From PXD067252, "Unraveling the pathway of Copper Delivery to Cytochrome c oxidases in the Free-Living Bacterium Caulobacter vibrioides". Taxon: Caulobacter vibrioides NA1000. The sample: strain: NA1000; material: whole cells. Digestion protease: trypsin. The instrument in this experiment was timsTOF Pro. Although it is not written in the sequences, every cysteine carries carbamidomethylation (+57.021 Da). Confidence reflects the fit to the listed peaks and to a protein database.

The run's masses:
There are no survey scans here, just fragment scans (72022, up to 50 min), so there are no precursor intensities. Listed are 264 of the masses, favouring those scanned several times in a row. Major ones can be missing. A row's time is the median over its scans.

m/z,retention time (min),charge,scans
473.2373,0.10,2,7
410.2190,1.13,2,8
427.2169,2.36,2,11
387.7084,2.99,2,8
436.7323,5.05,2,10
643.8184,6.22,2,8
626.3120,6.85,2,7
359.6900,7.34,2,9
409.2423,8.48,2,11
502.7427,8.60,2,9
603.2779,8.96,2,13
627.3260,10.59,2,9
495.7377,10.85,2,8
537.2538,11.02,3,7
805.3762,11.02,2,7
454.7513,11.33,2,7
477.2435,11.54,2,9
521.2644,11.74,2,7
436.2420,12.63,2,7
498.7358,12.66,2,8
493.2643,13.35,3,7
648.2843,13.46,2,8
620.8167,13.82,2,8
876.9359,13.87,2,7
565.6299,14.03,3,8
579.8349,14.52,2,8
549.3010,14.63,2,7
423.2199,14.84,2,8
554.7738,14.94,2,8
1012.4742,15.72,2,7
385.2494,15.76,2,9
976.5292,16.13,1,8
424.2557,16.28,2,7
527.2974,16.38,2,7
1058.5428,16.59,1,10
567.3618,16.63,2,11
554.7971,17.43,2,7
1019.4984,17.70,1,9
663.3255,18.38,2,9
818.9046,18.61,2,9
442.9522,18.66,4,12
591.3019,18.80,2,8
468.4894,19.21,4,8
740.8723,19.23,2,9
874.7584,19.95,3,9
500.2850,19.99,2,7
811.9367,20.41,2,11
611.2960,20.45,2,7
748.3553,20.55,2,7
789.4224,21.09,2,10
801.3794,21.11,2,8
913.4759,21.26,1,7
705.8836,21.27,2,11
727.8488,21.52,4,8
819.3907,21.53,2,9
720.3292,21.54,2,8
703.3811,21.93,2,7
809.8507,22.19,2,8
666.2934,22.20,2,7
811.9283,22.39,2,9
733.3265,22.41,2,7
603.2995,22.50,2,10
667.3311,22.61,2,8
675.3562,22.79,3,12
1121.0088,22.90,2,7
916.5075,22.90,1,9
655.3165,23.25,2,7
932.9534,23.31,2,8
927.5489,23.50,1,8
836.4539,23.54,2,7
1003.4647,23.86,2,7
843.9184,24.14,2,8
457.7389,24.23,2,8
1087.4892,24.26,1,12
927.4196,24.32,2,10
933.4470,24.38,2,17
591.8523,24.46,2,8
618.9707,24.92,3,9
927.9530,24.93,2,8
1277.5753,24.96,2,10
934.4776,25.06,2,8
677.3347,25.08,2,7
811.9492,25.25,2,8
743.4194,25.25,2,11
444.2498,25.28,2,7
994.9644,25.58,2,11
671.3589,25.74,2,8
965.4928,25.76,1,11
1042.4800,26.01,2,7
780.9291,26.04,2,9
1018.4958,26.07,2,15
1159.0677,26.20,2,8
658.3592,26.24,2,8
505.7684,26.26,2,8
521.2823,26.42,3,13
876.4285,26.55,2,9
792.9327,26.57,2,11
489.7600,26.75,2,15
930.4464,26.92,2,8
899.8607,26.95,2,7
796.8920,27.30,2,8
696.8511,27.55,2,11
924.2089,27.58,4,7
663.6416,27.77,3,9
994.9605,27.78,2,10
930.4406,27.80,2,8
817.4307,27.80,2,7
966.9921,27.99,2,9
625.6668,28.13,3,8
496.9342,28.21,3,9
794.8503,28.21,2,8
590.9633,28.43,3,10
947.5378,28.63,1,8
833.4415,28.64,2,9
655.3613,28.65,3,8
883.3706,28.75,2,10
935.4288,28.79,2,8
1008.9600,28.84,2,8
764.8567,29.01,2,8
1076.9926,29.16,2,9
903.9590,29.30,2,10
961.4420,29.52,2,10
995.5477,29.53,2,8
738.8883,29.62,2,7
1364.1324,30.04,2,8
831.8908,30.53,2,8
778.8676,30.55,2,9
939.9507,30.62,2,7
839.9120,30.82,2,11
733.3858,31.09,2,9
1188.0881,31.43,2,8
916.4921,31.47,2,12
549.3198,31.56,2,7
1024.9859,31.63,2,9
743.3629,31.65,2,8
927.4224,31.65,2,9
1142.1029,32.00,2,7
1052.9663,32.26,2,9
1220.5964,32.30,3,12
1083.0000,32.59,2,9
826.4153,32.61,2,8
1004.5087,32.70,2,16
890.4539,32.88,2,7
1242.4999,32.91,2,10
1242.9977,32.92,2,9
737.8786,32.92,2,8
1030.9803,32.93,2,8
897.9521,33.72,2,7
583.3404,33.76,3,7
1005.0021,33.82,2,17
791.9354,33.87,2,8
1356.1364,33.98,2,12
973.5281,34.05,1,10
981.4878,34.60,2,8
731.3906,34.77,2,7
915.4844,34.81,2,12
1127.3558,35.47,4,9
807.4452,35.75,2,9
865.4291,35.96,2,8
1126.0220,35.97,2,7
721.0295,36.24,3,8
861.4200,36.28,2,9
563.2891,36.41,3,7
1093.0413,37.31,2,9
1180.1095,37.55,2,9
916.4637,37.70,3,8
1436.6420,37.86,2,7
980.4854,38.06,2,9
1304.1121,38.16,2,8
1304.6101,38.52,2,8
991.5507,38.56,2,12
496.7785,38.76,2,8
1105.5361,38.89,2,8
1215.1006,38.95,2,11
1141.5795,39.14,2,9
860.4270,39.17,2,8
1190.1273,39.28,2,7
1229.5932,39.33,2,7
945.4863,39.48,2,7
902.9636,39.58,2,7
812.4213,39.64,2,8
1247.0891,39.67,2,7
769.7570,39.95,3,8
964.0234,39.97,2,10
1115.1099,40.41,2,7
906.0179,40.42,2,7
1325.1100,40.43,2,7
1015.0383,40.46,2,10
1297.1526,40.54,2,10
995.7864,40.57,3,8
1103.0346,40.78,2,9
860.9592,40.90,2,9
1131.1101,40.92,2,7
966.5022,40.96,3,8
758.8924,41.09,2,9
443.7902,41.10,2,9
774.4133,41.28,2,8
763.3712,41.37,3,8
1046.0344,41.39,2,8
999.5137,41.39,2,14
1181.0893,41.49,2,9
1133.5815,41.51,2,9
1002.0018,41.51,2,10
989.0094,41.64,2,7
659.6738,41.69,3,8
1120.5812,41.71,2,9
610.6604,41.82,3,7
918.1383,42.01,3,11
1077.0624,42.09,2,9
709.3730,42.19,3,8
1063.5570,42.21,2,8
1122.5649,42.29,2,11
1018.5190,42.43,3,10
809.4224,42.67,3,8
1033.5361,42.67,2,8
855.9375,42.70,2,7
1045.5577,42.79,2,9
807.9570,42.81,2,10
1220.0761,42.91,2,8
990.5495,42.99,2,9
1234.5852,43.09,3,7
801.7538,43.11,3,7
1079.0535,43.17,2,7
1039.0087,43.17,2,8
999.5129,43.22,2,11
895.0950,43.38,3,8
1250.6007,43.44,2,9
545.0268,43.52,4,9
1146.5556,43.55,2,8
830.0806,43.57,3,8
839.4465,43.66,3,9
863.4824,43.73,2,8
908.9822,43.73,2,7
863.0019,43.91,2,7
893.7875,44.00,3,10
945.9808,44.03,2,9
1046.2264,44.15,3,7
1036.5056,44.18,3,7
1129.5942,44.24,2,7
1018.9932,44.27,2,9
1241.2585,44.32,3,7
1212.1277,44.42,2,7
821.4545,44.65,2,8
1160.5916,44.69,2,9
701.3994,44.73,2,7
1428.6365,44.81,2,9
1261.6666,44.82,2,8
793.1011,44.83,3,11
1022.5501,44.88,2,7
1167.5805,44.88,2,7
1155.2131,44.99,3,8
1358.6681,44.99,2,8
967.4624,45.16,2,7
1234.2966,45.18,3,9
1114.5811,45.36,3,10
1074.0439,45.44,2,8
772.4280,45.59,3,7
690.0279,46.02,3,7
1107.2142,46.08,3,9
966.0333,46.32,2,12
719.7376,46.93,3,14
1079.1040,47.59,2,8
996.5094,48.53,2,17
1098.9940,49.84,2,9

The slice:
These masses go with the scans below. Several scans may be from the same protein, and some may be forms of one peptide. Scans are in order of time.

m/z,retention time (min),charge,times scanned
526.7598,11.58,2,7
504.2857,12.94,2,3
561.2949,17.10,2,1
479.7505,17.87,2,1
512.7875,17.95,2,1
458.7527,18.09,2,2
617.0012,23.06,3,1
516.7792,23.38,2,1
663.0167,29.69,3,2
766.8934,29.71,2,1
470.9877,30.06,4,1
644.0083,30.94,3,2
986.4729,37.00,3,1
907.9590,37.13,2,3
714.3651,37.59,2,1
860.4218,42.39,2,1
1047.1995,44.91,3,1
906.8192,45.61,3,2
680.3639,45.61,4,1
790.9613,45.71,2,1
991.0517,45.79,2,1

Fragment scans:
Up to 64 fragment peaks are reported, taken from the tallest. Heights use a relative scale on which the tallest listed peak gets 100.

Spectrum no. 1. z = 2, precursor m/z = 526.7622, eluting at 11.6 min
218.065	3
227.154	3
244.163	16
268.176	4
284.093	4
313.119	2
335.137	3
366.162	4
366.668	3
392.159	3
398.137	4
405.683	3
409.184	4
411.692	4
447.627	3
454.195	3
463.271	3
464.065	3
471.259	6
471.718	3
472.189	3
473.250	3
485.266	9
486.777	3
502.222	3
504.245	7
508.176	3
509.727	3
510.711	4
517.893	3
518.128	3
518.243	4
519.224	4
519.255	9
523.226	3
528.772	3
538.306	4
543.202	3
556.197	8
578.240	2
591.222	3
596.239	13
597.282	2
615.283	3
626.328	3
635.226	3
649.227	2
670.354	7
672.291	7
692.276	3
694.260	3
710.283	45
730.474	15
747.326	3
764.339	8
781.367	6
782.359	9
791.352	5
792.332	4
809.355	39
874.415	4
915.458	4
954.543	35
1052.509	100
Labelled peaks:
m/z 244.163: y2
m/z 915.458: y9
m/z 596.239: b6
m/z 710.283: b7
m/z 809.355: b8
m/z 508.176: b5-NH3
m/z 578.240: b6-H2O
m/z 692.276: b7-H2O
m/z 791.352: b8-H2O
m/z 792.332: b8-NH3
m/z 518.243: p-NH3++
m/z 1052.509: p
Peptide call: HGDTNANVPK
Confidence: fairly confident
Alternatives: none

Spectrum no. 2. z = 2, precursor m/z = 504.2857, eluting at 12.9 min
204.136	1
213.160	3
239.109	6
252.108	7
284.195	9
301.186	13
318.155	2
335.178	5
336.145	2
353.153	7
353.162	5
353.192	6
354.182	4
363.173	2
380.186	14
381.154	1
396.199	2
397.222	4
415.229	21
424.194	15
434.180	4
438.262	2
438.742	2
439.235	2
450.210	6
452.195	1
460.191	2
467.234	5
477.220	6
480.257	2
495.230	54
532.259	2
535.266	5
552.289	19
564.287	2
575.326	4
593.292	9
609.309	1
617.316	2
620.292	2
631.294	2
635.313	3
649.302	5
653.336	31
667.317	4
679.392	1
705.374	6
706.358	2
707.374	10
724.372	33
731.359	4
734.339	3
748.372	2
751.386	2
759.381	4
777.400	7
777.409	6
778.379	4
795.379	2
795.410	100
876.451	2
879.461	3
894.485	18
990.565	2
Labelled peaks:
m/z 204.136: y2
m/z 301.186: y3
m/z 415.229: y4
m/z 552.289: y5
m/z 653.336: y6
m/z 724.372: y7
m/z 795.410: y8
m/z 894.485: y9
m/z 213.160: b2
m/z 284.195: b3
m/z 707.374: b7
m/z 397.222: y4-H2O
m/z 535.266: y5-NH3
m/z 706.358: y7-H2O
m/z 354.182: y7-NH3++
m/z 777.400: y8-H2O
m/z 778.379: y8-NH3
m/z 876.451: y9-H2O
m/z 438.742: y9-H2O++
m/z 439.235: y9-NH3++
m/z 575.326: b6-H2O
m/z 679.392: a7
m/z 252.108: HN internal
m/z 353.153: THN internal
m/z 424.194: ATHN internal
m/z 450.210: THNP internal
Peptide call: LVAATHNPGK
Confidence: confident
Alternatives: none

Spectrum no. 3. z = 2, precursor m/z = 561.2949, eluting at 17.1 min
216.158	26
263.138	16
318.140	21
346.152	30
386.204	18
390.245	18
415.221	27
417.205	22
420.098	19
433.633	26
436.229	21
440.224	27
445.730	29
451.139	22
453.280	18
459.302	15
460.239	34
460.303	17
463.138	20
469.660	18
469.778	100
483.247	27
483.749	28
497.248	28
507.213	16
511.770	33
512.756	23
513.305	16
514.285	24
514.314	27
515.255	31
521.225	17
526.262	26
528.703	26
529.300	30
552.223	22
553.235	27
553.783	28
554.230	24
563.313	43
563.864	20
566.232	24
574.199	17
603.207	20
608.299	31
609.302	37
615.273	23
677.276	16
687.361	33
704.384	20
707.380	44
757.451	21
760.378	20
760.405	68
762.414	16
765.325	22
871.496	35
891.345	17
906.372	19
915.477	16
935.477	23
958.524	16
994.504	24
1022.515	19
Labelled peaks:
m/z 608.299: y5
m/z 707.380: y6
m/z 935.477: y8
m/z 1022.515: y9
m/z 511.770: y9++
m/z 415.221: b4
m/z 514.285: b5
Peptide call: VSDIVDAM(+15.99)KK
Confidence: fairly confident
Alternatives: none

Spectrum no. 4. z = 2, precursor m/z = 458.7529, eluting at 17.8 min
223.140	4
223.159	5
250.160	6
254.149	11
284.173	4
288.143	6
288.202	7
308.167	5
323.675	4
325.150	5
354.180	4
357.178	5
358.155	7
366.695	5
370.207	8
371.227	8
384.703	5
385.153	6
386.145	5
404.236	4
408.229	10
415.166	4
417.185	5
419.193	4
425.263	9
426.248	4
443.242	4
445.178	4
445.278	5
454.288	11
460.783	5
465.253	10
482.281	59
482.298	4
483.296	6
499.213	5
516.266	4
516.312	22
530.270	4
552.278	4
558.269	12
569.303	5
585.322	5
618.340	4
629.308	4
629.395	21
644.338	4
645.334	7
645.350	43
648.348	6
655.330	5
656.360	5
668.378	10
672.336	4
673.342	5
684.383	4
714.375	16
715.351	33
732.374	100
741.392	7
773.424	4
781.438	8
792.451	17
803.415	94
Labelled peaks:
m/z 288.202: y2
m/z 425.263: y3
m/z 482.281: y4
m/z 645.350: y5
m/z 732.374: y6
m/z 366.695: y6++
m/z 803.415: y7
m/z 629.308: b6
m/z 408.229: y3-NH3
m/z 465.253: y4-NH3
m/z 714.375: y6-H2O
m/z 715.351: y6-NH3
m/z 254.149: b3-H2O
Peptide call: LASYGHIR
Confidence: confident
Alternatives: none

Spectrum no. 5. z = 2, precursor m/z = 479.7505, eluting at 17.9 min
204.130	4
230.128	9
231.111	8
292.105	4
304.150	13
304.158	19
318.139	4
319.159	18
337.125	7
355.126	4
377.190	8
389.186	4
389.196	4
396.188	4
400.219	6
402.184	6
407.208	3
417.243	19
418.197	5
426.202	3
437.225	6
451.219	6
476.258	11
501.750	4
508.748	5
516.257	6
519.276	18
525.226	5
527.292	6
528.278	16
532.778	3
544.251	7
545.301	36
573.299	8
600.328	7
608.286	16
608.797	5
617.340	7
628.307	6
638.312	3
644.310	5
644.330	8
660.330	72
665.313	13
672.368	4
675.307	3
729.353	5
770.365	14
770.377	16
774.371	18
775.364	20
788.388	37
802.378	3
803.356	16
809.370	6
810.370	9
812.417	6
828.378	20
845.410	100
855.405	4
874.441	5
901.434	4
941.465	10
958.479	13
Labelled peaks:
m/z 304.158: y2
m/z 417.243: y3
m/z 545.301: y4
m/z 660.330: y5
m/z 788.388: y6
m/z 845.410: y7
m/z 400.219: y3-NH3
m/z 527.292: y4-H2O
m/z 528.278: y4-NH3
m/z 770.377: y6-H2O
m/z 828.378: y7-NH3
m/z 396.188: b4-H2O
m/z 525.226: b5-NH3
m/z 638.312: b6-NH3
Peptide call: LGQDQIER
Confidence: confident
Alternatives: none

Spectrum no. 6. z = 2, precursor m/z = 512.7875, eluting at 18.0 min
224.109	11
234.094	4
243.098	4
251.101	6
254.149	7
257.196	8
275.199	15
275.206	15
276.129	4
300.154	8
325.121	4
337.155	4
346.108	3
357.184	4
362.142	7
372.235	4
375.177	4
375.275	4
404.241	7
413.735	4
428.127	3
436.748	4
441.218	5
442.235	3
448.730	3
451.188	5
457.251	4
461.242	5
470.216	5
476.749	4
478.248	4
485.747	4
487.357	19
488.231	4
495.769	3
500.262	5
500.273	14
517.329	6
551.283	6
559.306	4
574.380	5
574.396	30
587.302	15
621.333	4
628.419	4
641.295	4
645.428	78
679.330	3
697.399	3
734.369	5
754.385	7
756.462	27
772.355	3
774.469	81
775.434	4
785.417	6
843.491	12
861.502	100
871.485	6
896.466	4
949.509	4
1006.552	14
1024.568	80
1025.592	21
Labelled peaks:
m/z 275.206: y2
m/z 487.357: y4
m/z 574.396: y5
m/z 645.428: y6
m/z 774.469: y7
m/z 861.502: y8
m/z 251.101: b2
m/z 451.188: b4
m/z 257.196: y2-H2O
m/z 756.462: y7-H2O
m/z 843.491: y8-H2O
m/z 1024.568: p
Peptide call: YSEASLVKK
Confidence: confident
Alternatives: none

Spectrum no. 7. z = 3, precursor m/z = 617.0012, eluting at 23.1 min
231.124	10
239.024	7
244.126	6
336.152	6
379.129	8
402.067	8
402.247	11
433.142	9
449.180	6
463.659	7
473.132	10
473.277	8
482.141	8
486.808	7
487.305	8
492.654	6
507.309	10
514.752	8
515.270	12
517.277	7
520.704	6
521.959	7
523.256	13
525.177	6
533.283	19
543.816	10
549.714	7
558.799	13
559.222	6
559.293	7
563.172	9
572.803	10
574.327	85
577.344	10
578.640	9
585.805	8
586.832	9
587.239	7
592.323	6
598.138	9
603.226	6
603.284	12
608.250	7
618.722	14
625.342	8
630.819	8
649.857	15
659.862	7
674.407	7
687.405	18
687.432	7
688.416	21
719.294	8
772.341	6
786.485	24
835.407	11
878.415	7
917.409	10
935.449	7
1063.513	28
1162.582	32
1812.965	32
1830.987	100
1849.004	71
Labelled peaks:
m/z 402.247: y4
m/z 473.277: y5
m/z 574.327: y6
m/z 687.405: y7
m/z 786.485: y8
m/z 543.816: y11++
m/z 649.857: y13++
m/z 521.959: y15+++
m/z 878.415: b8
m/z 1063.513: b10
m/z 1162.582: b11
m/z 592.323: y12-H2O++
m/z 533.283: b5-H2O
m/z 917.409: b9-H2O
m/z 523.256: b10-H2O++
Peptide call: EVGKHPDDGKVITAGLGR
Confidence: fairly confident
Alternatives: none

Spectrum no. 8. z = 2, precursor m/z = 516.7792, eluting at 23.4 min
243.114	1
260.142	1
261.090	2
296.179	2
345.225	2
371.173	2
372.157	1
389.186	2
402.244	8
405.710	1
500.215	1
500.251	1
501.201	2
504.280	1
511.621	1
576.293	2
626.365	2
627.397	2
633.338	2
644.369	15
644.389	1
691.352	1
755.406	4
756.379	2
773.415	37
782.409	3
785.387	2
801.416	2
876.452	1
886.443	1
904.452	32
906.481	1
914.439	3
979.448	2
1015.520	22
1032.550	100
Labelled peaks:
m/z 345.225: y3
m/z 402.244: y4
m/z 644.369: y6
m/z 773.415: y7
m/z 904.452: y8
m/z 260.142: b2
m/z 389.186: b3
m/z 801.416: b7
m/z 626.365: y6-H2O
m/z 755.406: y7-H2O
m/z 756.379: y7-NH3
m/z 886.443: y8-H2O
m/z 243.114: b2-NH3
m/z 371.173: b3-H2O
m/z 372.157: b3-NH3
m/z 500.215: b4-H2O
m/z 501.201: b4-NH3
m/z 1032.550: p
m/z 261.090: ME internal
Peptide call: KMEELGIGR
Confidence: confident
Alternatives: none

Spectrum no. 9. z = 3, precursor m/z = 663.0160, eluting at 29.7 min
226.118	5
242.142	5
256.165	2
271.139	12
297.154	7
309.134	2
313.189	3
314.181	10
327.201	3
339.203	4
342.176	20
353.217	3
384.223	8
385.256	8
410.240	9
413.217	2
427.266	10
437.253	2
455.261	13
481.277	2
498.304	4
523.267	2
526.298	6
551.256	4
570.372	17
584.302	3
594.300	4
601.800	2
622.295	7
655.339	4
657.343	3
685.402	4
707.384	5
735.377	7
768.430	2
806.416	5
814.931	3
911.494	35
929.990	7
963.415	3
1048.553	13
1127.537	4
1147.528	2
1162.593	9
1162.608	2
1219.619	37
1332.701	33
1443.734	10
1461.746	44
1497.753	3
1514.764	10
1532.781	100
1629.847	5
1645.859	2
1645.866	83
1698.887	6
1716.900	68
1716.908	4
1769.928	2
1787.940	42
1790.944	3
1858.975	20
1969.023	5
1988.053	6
Labelled peaks:
m/z 385.256: y3
m/z 570.372: y5
m/z 685.402: y6
m/z 911.494: y8
m/z 1048.553: y9
m/z 1162.593: y10
m/z 1219.619: y11
m/z 1332.701: y12
m/z 1461.746: y13
m/z 1532.781: y14
m/z 1645.866: y15
m/z 1716.900: y16
m/z 1787.940: y17
m/z 1858.975: y18
m/z 929.990: y18++
m/z 271.139: b4
m/z 342.176: b5
m/z 455.261: b6
m/z 526.298: b7
m/z 655.339: b8
m/z 768.430: b9
m/z 601.800: y11-NH3++
m/z 1443.734: y13-H2O
m/z 1514.764: y14-H2O
m/z 814.931: y15-NH3++
m/z 1698.887: y16-H2O
m/z 1769.928: y17-H2O
m/z 437.253: b6-H2O
m/z 314.181: a5
m/z 427.266: a6
m/z 498.304: a7
m/z 657.343: p-NH3+++
m/z 256.165: AAL internal
m/z 327.201: AAAL internal
Peptide call: GAAAALAELGNHPEDGKPIR
Confidence: confident
Alternatives: none

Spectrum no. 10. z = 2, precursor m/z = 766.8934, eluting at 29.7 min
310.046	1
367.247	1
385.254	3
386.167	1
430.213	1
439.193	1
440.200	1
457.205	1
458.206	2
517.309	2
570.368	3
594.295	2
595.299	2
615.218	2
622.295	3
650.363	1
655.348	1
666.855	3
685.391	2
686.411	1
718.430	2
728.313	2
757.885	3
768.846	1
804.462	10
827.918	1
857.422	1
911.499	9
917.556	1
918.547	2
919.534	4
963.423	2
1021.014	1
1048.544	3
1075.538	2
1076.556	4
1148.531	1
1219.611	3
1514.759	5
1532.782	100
Compared with scan 9, this peptide measures about 454.25 Da lighter. The peaks in common include that scan's y3, y5, y6, y8, y9 and y11.
Labelled peaks:
m/z 385.254: y3
m/z 570.368: y5
m/z 685.391: y6
m/z 911.499: y8
m/z 1048.544: y9
m/z 1219.611: y11
m/z 666.855: y12++
m/z 622.295: b6
m/z 963.423: b9
m/z 1148.531: b11
m/z 594.295: a6
m/z 757.885: p-H2O++
m/z 1532.782: p
Peptide call: AELGNHPEDGKPIR
Confidence: confident
Alternatives: none

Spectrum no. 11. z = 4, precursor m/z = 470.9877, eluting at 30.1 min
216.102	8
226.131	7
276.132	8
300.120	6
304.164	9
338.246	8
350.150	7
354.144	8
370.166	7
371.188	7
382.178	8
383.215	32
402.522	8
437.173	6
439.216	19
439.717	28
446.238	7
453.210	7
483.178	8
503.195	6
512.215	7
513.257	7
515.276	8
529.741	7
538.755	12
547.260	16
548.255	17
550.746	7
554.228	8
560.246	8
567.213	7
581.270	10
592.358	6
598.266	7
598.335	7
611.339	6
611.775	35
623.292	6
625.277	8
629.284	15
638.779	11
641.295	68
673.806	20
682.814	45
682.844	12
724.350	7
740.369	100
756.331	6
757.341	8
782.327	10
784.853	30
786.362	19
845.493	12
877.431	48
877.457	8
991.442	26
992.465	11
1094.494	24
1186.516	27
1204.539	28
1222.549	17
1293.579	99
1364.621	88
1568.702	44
Labelled peaks: no ion series assigned
Peptide call: none found
Some peaks fit a peptide that may have been co-isolated: LVVGFAAETDHVEEHAR (4+), giving y3 383.215, y6 740.369, y7 877.431, y10 1222.549, y11 1293.579, y12 1364.621, y14 1568.702

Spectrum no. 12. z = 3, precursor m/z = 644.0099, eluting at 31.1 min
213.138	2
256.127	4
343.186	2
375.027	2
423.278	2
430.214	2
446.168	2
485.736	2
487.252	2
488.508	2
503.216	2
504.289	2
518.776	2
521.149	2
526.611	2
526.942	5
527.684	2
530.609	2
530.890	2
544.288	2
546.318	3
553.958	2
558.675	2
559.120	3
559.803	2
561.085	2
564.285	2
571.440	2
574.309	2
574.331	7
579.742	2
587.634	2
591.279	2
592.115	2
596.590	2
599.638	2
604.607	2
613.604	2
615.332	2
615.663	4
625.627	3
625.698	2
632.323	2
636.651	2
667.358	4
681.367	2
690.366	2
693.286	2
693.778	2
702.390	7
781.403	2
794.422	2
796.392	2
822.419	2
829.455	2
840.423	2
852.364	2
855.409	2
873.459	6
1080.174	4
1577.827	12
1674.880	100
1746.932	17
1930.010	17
Labelled peaks:
m/z 574.331: y5
m/z 702.390: y6
m/z 667.358: y12++
m/z 1577.827: y14
m/z 1674.880: y15
m/z 873.459: y16++
m/z 256.127: b3
m/z 343.186: y6-NH3++
m/z 1930.010: p
Peptide call: SPAPPFTTSTLQQEAARK
Confidence: fairly confident
Alternatives: none

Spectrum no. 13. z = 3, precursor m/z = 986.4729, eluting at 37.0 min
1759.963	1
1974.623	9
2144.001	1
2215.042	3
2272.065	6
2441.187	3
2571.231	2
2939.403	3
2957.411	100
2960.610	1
Labelled peaks:
m/z 2144.001: y22
m/z 2215.042: y23
m/z 2272.065: y24
m/z 2571.231: y27
m/z 2957.411: p
Peptide call: SWLEGLGAASDHTVSPGNHDALAGVGGPER
Confidence: tentative
Alternatives: none

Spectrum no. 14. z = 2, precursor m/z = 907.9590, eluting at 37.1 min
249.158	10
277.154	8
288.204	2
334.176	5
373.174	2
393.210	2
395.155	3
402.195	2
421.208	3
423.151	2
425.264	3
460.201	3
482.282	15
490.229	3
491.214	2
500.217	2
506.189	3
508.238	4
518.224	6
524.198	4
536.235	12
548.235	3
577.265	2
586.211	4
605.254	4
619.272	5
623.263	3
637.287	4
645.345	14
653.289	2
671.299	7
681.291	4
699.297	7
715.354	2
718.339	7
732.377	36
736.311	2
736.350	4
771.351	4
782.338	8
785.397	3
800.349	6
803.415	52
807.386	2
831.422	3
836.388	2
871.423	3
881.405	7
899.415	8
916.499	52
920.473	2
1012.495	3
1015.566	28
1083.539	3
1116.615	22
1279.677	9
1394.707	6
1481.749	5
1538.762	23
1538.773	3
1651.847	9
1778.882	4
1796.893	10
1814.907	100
Relative to scan 4, this peptide measures about 898.41 Da heavier. Shared peaks include scan 4's y2, y3, y4, y5, y6 and y7.
Labelled peaks:
m/z 288.204: y2
m/z 425.264: y3
m/z 482.282: y4
m/z 645.345: y5
m/z 732.377: y6
m/z 803.415: y7
m/z 916.499: y8
m/z 1015.566: y9
m/z 1116.615: y10
m/z 1279.677: y11
m/z 1394.707: y12
m/z 1481.749: y13
m/z 1538.762: y14
m/z 1651.847: y15
m/z 277.154: b2
m/z 334.176: b3
m/z 421.208: b4
m/z 536.235: b5
m/z 699.297: b6
m/z 800.349: b7
m/z 899.415: b8
m/z 1012.495: b9
m/z 1083.539: b10
m/z 715.354: y6-NH3
m/z 785.397: y7-H2O
m/z 518.224: b5-H2O
m/z 681.291: b6-H2O
m/z 782.338: b7-H2O
m/z 881.405: b8-H2O
m/z 249.158: a2
m/z 393.210: a4
m/z 508.238: a5
m/z 671.299: a6
m/z 871.423: a8
m/z 1814.907: p
m/z 373.174: LGSD internal
m/z 423.151: GSDY internal
Peptide call: YLGSDYTVLASYGHIR
Confidence: confident
Alternatives: none

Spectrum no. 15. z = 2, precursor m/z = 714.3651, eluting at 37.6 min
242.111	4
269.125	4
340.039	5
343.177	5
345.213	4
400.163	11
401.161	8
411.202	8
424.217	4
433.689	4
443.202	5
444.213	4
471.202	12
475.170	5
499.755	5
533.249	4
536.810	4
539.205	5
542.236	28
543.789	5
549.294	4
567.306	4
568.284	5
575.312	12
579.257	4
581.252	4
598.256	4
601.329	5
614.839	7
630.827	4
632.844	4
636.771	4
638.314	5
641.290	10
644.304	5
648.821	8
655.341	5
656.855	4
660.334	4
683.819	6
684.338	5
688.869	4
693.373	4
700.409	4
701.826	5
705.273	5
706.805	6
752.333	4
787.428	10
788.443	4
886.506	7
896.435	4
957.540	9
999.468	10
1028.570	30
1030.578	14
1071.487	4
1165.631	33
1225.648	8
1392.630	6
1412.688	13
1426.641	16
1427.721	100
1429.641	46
Labelled peaks:
m/z 787.428: y7
m/z 886.506: y8
m/z 957.540: y9
m/z 1028.570: y10
m/z 1165.631: y11
m/z 656.855: y12++
m/z 400.163: b3
m/z 471.202: b4
m/z 542.236: b5
m/z 443.202: a4
Peptide call: DFHAAVGEIAELR
Confidence: confident
Alternatives: none

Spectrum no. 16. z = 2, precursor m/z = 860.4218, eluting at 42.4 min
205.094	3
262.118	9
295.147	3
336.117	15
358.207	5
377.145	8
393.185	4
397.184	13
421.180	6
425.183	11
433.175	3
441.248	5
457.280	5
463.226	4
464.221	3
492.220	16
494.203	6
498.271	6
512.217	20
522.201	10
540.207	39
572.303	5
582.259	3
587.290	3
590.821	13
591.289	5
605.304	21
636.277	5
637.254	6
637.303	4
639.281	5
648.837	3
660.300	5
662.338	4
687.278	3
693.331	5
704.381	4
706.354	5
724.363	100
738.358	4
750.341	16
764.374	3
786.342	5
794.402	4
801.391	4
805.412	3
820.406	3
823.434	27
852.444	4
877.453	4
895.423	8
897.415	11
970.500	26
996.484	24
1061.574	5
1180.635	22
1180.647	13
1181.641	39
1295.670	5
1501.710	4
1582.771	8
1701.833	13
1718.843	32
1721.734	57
Labelled peaks:
m/z 441.248: y4
m/z 498.271: y5
m/z 724.363: y7
m/z 823.434: y8
m/z 970.500: y9
m/z 1180.635: y11
m/z 590.821: y11++
m/z 1295.670: y12
m/z 205.094: b2
m/z 262.118: b3
m/z 425.183: b4
m/z 540.207: b5
m/z 637.254: b6
m/z 750.341: b7
m/z 897.415: b8
m/z 996.484: b9
m/z 706.354: y7-H2O
m/z 805.412: y8-H2O
m/z 522.201: b5-H2O
m/z 1582.771: b15-H2O
m/z 397.184: a4
m/z 512.217: a5
m/z 336.117: GYD internal
m/z 433.175: GYDP internal
m/z 457.280: PIFV internal
m/z 492.220: PEGHA internal
m/z 605.304: PEGHAL internal
Peptide call: GFGYDPIFVPEGHALT
Confidence: confident
Alternatives: none

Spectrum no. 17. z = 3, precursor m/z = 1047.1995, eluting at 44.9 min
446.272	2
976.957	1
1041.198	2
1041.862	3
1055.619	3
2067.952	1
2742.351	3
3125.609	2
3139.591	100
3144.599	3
Labelled peaks:
m/z 446.272: y3
m/z 1055.619: y10
m/z 2742.351: y27
m/z 976.957: b20-H2O++
m/z 2067.952: b21-NH3
m/z 1041.198: p-H2O+++
m/z 3139.591: p
Peptide call: QLGVSEGDGDAESADKQLGLNPATGLAVWLK
Confidence: tentative
Alternatives: none

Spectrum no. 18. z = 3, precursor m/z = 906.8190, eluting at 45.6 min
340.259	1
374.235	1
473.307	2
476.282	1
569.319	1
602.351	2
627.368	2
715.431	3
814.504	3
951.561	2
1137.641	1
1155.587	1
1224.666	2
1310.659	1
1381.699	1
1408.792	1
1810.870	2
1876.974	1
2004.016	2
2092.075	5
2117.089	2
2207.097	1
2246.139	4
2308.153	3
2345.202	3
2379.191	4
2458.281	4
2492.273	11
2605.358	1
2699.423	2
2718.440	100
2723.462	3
Labelled peaks:
m/z 374.235: y3
m/z 473.307: y4
m/z 602.351: y5
m/z 715.431: y6
m/z 814.504: y7
m/z 951.561: y8
m/z 476.282: y8++
m/z 1137.641: y9
m/z 569.319: y9++
m/z 1224.666: y10
m/z 1408.792: y12
m/z 2092.075: y18
m/z 2207.097: y19
m/z 2308.153: y20
m/z 2379.191: y21
m/z 2492.273: y22
m/z 2605.358: y23
m/z 340.259: b3
m/z 627.368: b6
m/z 1310.659: b12
m/z 1381.699: b13
m/z 2004.016: b18
m/z 2117.089: b19
m/z 2246.139: b20
m/z 2345.202: b21
m/z 2458.281: b22
m/z 2718.440: p
Peptide call: LILATDPDREGEAISWHVLEVLNK
Confidence: confident
Alternatives: none

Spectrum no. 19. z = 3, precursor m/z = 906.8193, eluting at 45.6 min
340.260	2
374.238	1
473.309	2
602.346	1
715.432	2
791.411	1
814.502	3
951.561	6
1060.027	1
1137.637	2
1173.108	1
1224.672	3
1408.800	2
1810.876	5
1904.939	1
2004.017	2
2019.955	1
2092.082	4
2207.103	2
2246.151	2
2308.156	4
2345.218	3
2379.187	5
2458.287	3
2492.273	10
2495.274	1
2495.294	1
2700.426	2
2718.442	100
The same precursor as scan 18 and at about the same time. The peaks in common include scan 18's y9, y10, y12, y18, y19, y20, y21 and y22.
Labelled peaks:
m/z 374.238: y3
m/z 473.309: y4
m/z 602.346: y5
m/z 715.432: y6
m/z 814.502: y7
m/z 951.561: y8
m/z 1137.637: y9
m/z 1224.672: y10
m/z 1408.800: y12
m/z 2092.082: y18
m/z 2207.103: y19
m/z 2308.156: y20
m/z 2379.187: y21
m/z 2492.273: y22
m/z 340.260: b3
m/z 791.411: b15++
m/z 1904.939: b17
m/z 2004.017: b18
m/z 2246.151: b20
m/z 2345.218: b21
m/z 1173.108: b21++
m/z 2458.287: b22
m/z 2718.442: p
Peptide call: LILATDPDREGEAISWHVLEVLNK
Confidence: confident
Alternatives: none

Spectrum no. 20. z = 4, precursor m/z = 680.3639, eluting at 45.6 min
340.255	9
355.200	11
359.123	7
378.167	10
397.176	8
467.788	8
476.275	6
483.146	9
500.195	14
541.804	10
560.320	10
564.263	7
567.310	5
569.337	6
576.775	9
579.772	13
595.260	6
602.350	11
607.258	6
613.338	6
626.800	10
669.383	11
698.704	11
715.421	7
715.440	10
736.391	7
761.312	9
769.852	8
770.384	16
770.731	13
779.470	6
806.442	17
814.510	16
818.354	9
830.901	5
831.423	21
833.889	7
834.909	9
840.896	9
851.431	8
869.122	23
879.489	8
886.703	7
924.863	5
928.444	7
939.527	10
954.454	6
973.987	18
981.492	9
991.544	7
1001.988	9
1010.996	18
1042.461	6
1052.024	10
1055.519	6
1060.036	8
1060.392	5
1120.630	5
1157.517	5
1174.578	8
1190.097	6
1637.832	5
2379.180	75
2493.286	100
Same neutral mass as scan 18, at another charge and at about the same time. Shared peaks include scan 18's b3, y5, y6, y7, y8++ and y21.
Labelled peaks:
m/z 602.350: y5
m/z 715.440: y6
m/z 814.510: y7
m/z 476.275: y8++
m/z 669.383: y11++
m/z 2379.180: y21
m/z 1190.097: y21++
m/z 831.423: y22+++
m/z 869.122: y23+++
m/z 340.255: b3
m/z 1120.630: y9-NH3
m/z 560.320: y9-H2O++
Peptide call: LILATDPDREGEAISWHVLEVLNK
Confidence: fairly confident
Alternatives: none

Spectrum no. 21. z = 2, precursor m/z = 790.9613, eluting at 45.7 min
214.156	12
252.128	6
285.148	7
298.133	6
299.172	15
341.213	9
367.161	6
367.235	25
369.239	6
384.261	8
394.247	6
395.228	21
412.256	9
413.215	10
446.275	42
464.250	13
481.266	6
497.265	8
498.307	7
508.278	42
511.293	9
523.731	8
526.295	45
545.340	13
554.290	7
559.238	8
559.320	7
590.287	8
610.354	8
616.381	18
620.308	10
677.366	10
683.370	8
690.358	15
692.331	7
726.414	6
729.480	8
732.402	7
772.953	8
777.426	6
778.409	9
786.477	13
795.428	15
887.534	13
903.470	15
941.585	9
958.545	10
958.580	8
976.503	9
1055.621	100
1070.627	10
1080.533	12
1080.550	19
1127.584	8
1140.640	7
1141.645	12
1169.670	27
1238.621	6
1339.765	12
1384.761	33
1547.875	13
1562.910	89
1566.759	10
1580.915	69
Labelled peaks:
m/z 446.275: y3
m/z 545.340: y4
m/z 616.381: y5
m/z 729.480: y6
m/z 786.477: y7
m/z 887.534: y8
m/z 958.580: y9
m/z 1055.621: y10
m/z 1169.670: y11
m/z 1339.765: y13
m/z 299.172: b3
m/z 412.256: b4
m/z 526.295: b5
m/z 795.428: b8
m/z 394.247: b4-H2O
m/z 395.228: b4-NH3
m/z 508.278: b5-H2O
m/z 677.366: b7-NH3
m/z 777.426: b8-H2O
m/z 778.409: b8-NH3
m/z 214.156: a2
m/z 384.261: a4
m/z 1580.915: p
Peptide call: QLGLNPATGLAVWLK
Confidence: confident
Alternatives: none

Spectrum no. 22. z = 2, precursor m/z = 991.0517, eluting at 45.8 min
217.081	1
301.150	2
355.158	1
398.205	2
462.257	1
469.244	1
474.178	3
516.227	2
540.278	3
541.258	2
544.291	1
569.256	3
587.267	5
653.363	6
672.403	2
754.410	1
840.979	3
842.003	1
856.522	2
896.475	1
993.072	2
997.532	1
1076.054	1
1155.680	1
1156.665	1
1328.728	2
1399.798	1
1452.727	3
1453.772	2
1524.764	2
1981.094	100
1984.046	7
Labelled peaks:
m/z 672.403: y6
m/z 856.522: y8
m/z 1328.728: y12
m/z 840.979: y16++
m/z 301.150: b3
m/z 398.205: b4
m/z 469.244: b5
m/z 540.278: b6
m/z 653.363: b7
m/z 754.410: b8
m/z 1981.094: p
Peptide call: GKDPAAITLEEALALIAER
Confidence: fairly confident
Alternatives: none

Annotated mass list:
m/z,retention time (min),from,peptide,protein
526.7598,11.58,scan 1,HGDTNANVPK,topA
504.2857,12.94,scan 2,LVAATHNPGK,CC_0146
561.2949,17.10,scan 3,VSDIVDAM(+15.99)KK,topA
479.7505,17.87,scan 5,LGQDQIER,"Phosphohydrolase, Icc family (A0A0H3C7L2)"
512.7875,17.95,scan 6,YSEASLVKK,topA
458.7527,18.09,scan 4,LASYGHIR,topA
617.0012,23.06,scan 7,EVGKHPDDGKVITAGLGR,topA
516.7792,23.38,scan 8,KMEELGIGR,topA
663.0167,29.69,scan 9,GAAAALAELGNHPEDGKPIR,topA
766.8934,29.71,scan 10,AELGNHPEDGKPIR,topA
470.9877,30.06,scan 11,unassigned,-
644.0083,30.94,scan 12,SPAPPFTTSTLQQEAARK,topA
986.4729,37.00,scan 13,SWLEGLGAASDHTVSPGNHDALAGVGGPER (uncertain),"Phosphohydrolase, Icc family (A0A0H3C7L2), if the peptide is right"
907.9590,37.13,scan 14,YLGSDYTVLASYGHIR,topA
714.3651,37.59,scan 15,DFHAAVGEIAELR,topA
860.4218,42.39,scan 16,GFGYDPIFVPEGHALT,CC_0146
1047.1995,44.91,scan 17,QLGVSEGDGDAESADKQLGLNPATGLAVWLK (uncertain),"topA, if the peptide is right"
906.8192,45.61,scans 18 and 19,LILATDPDREGEAISWHVLEVLNK,topA
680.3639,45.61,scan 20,LILATDPDREGEAISWHVLEVLNK,topA
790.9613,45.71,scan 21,QLGLNPATGLAVWLK,topA
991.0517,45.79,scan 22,GKDPAAITLEEALALIAER,topA

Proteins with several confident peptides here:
- Scans 1, 3, 4, 6, 7, 8, 9, 10, 12, 14, 15, 18, 19, 20, 21 and 22: 14 peptides of DNA topoisomerase 1 (topA, A0A0H3CA12). These scans cover residues 18-33, 62-71, 75-98, 254-271, 465-481, 558-570, 647-661, 709-726, 771-790 and 802-830 of its 899 residues. Scan 17 may belong here too.
- Scans 2 and 16: 2 peptides of dITP/XTP pyrophosphatase (CC_0146, Q9ABS4). These scans cover residues 5-14 and 151-166 of its 194 residues.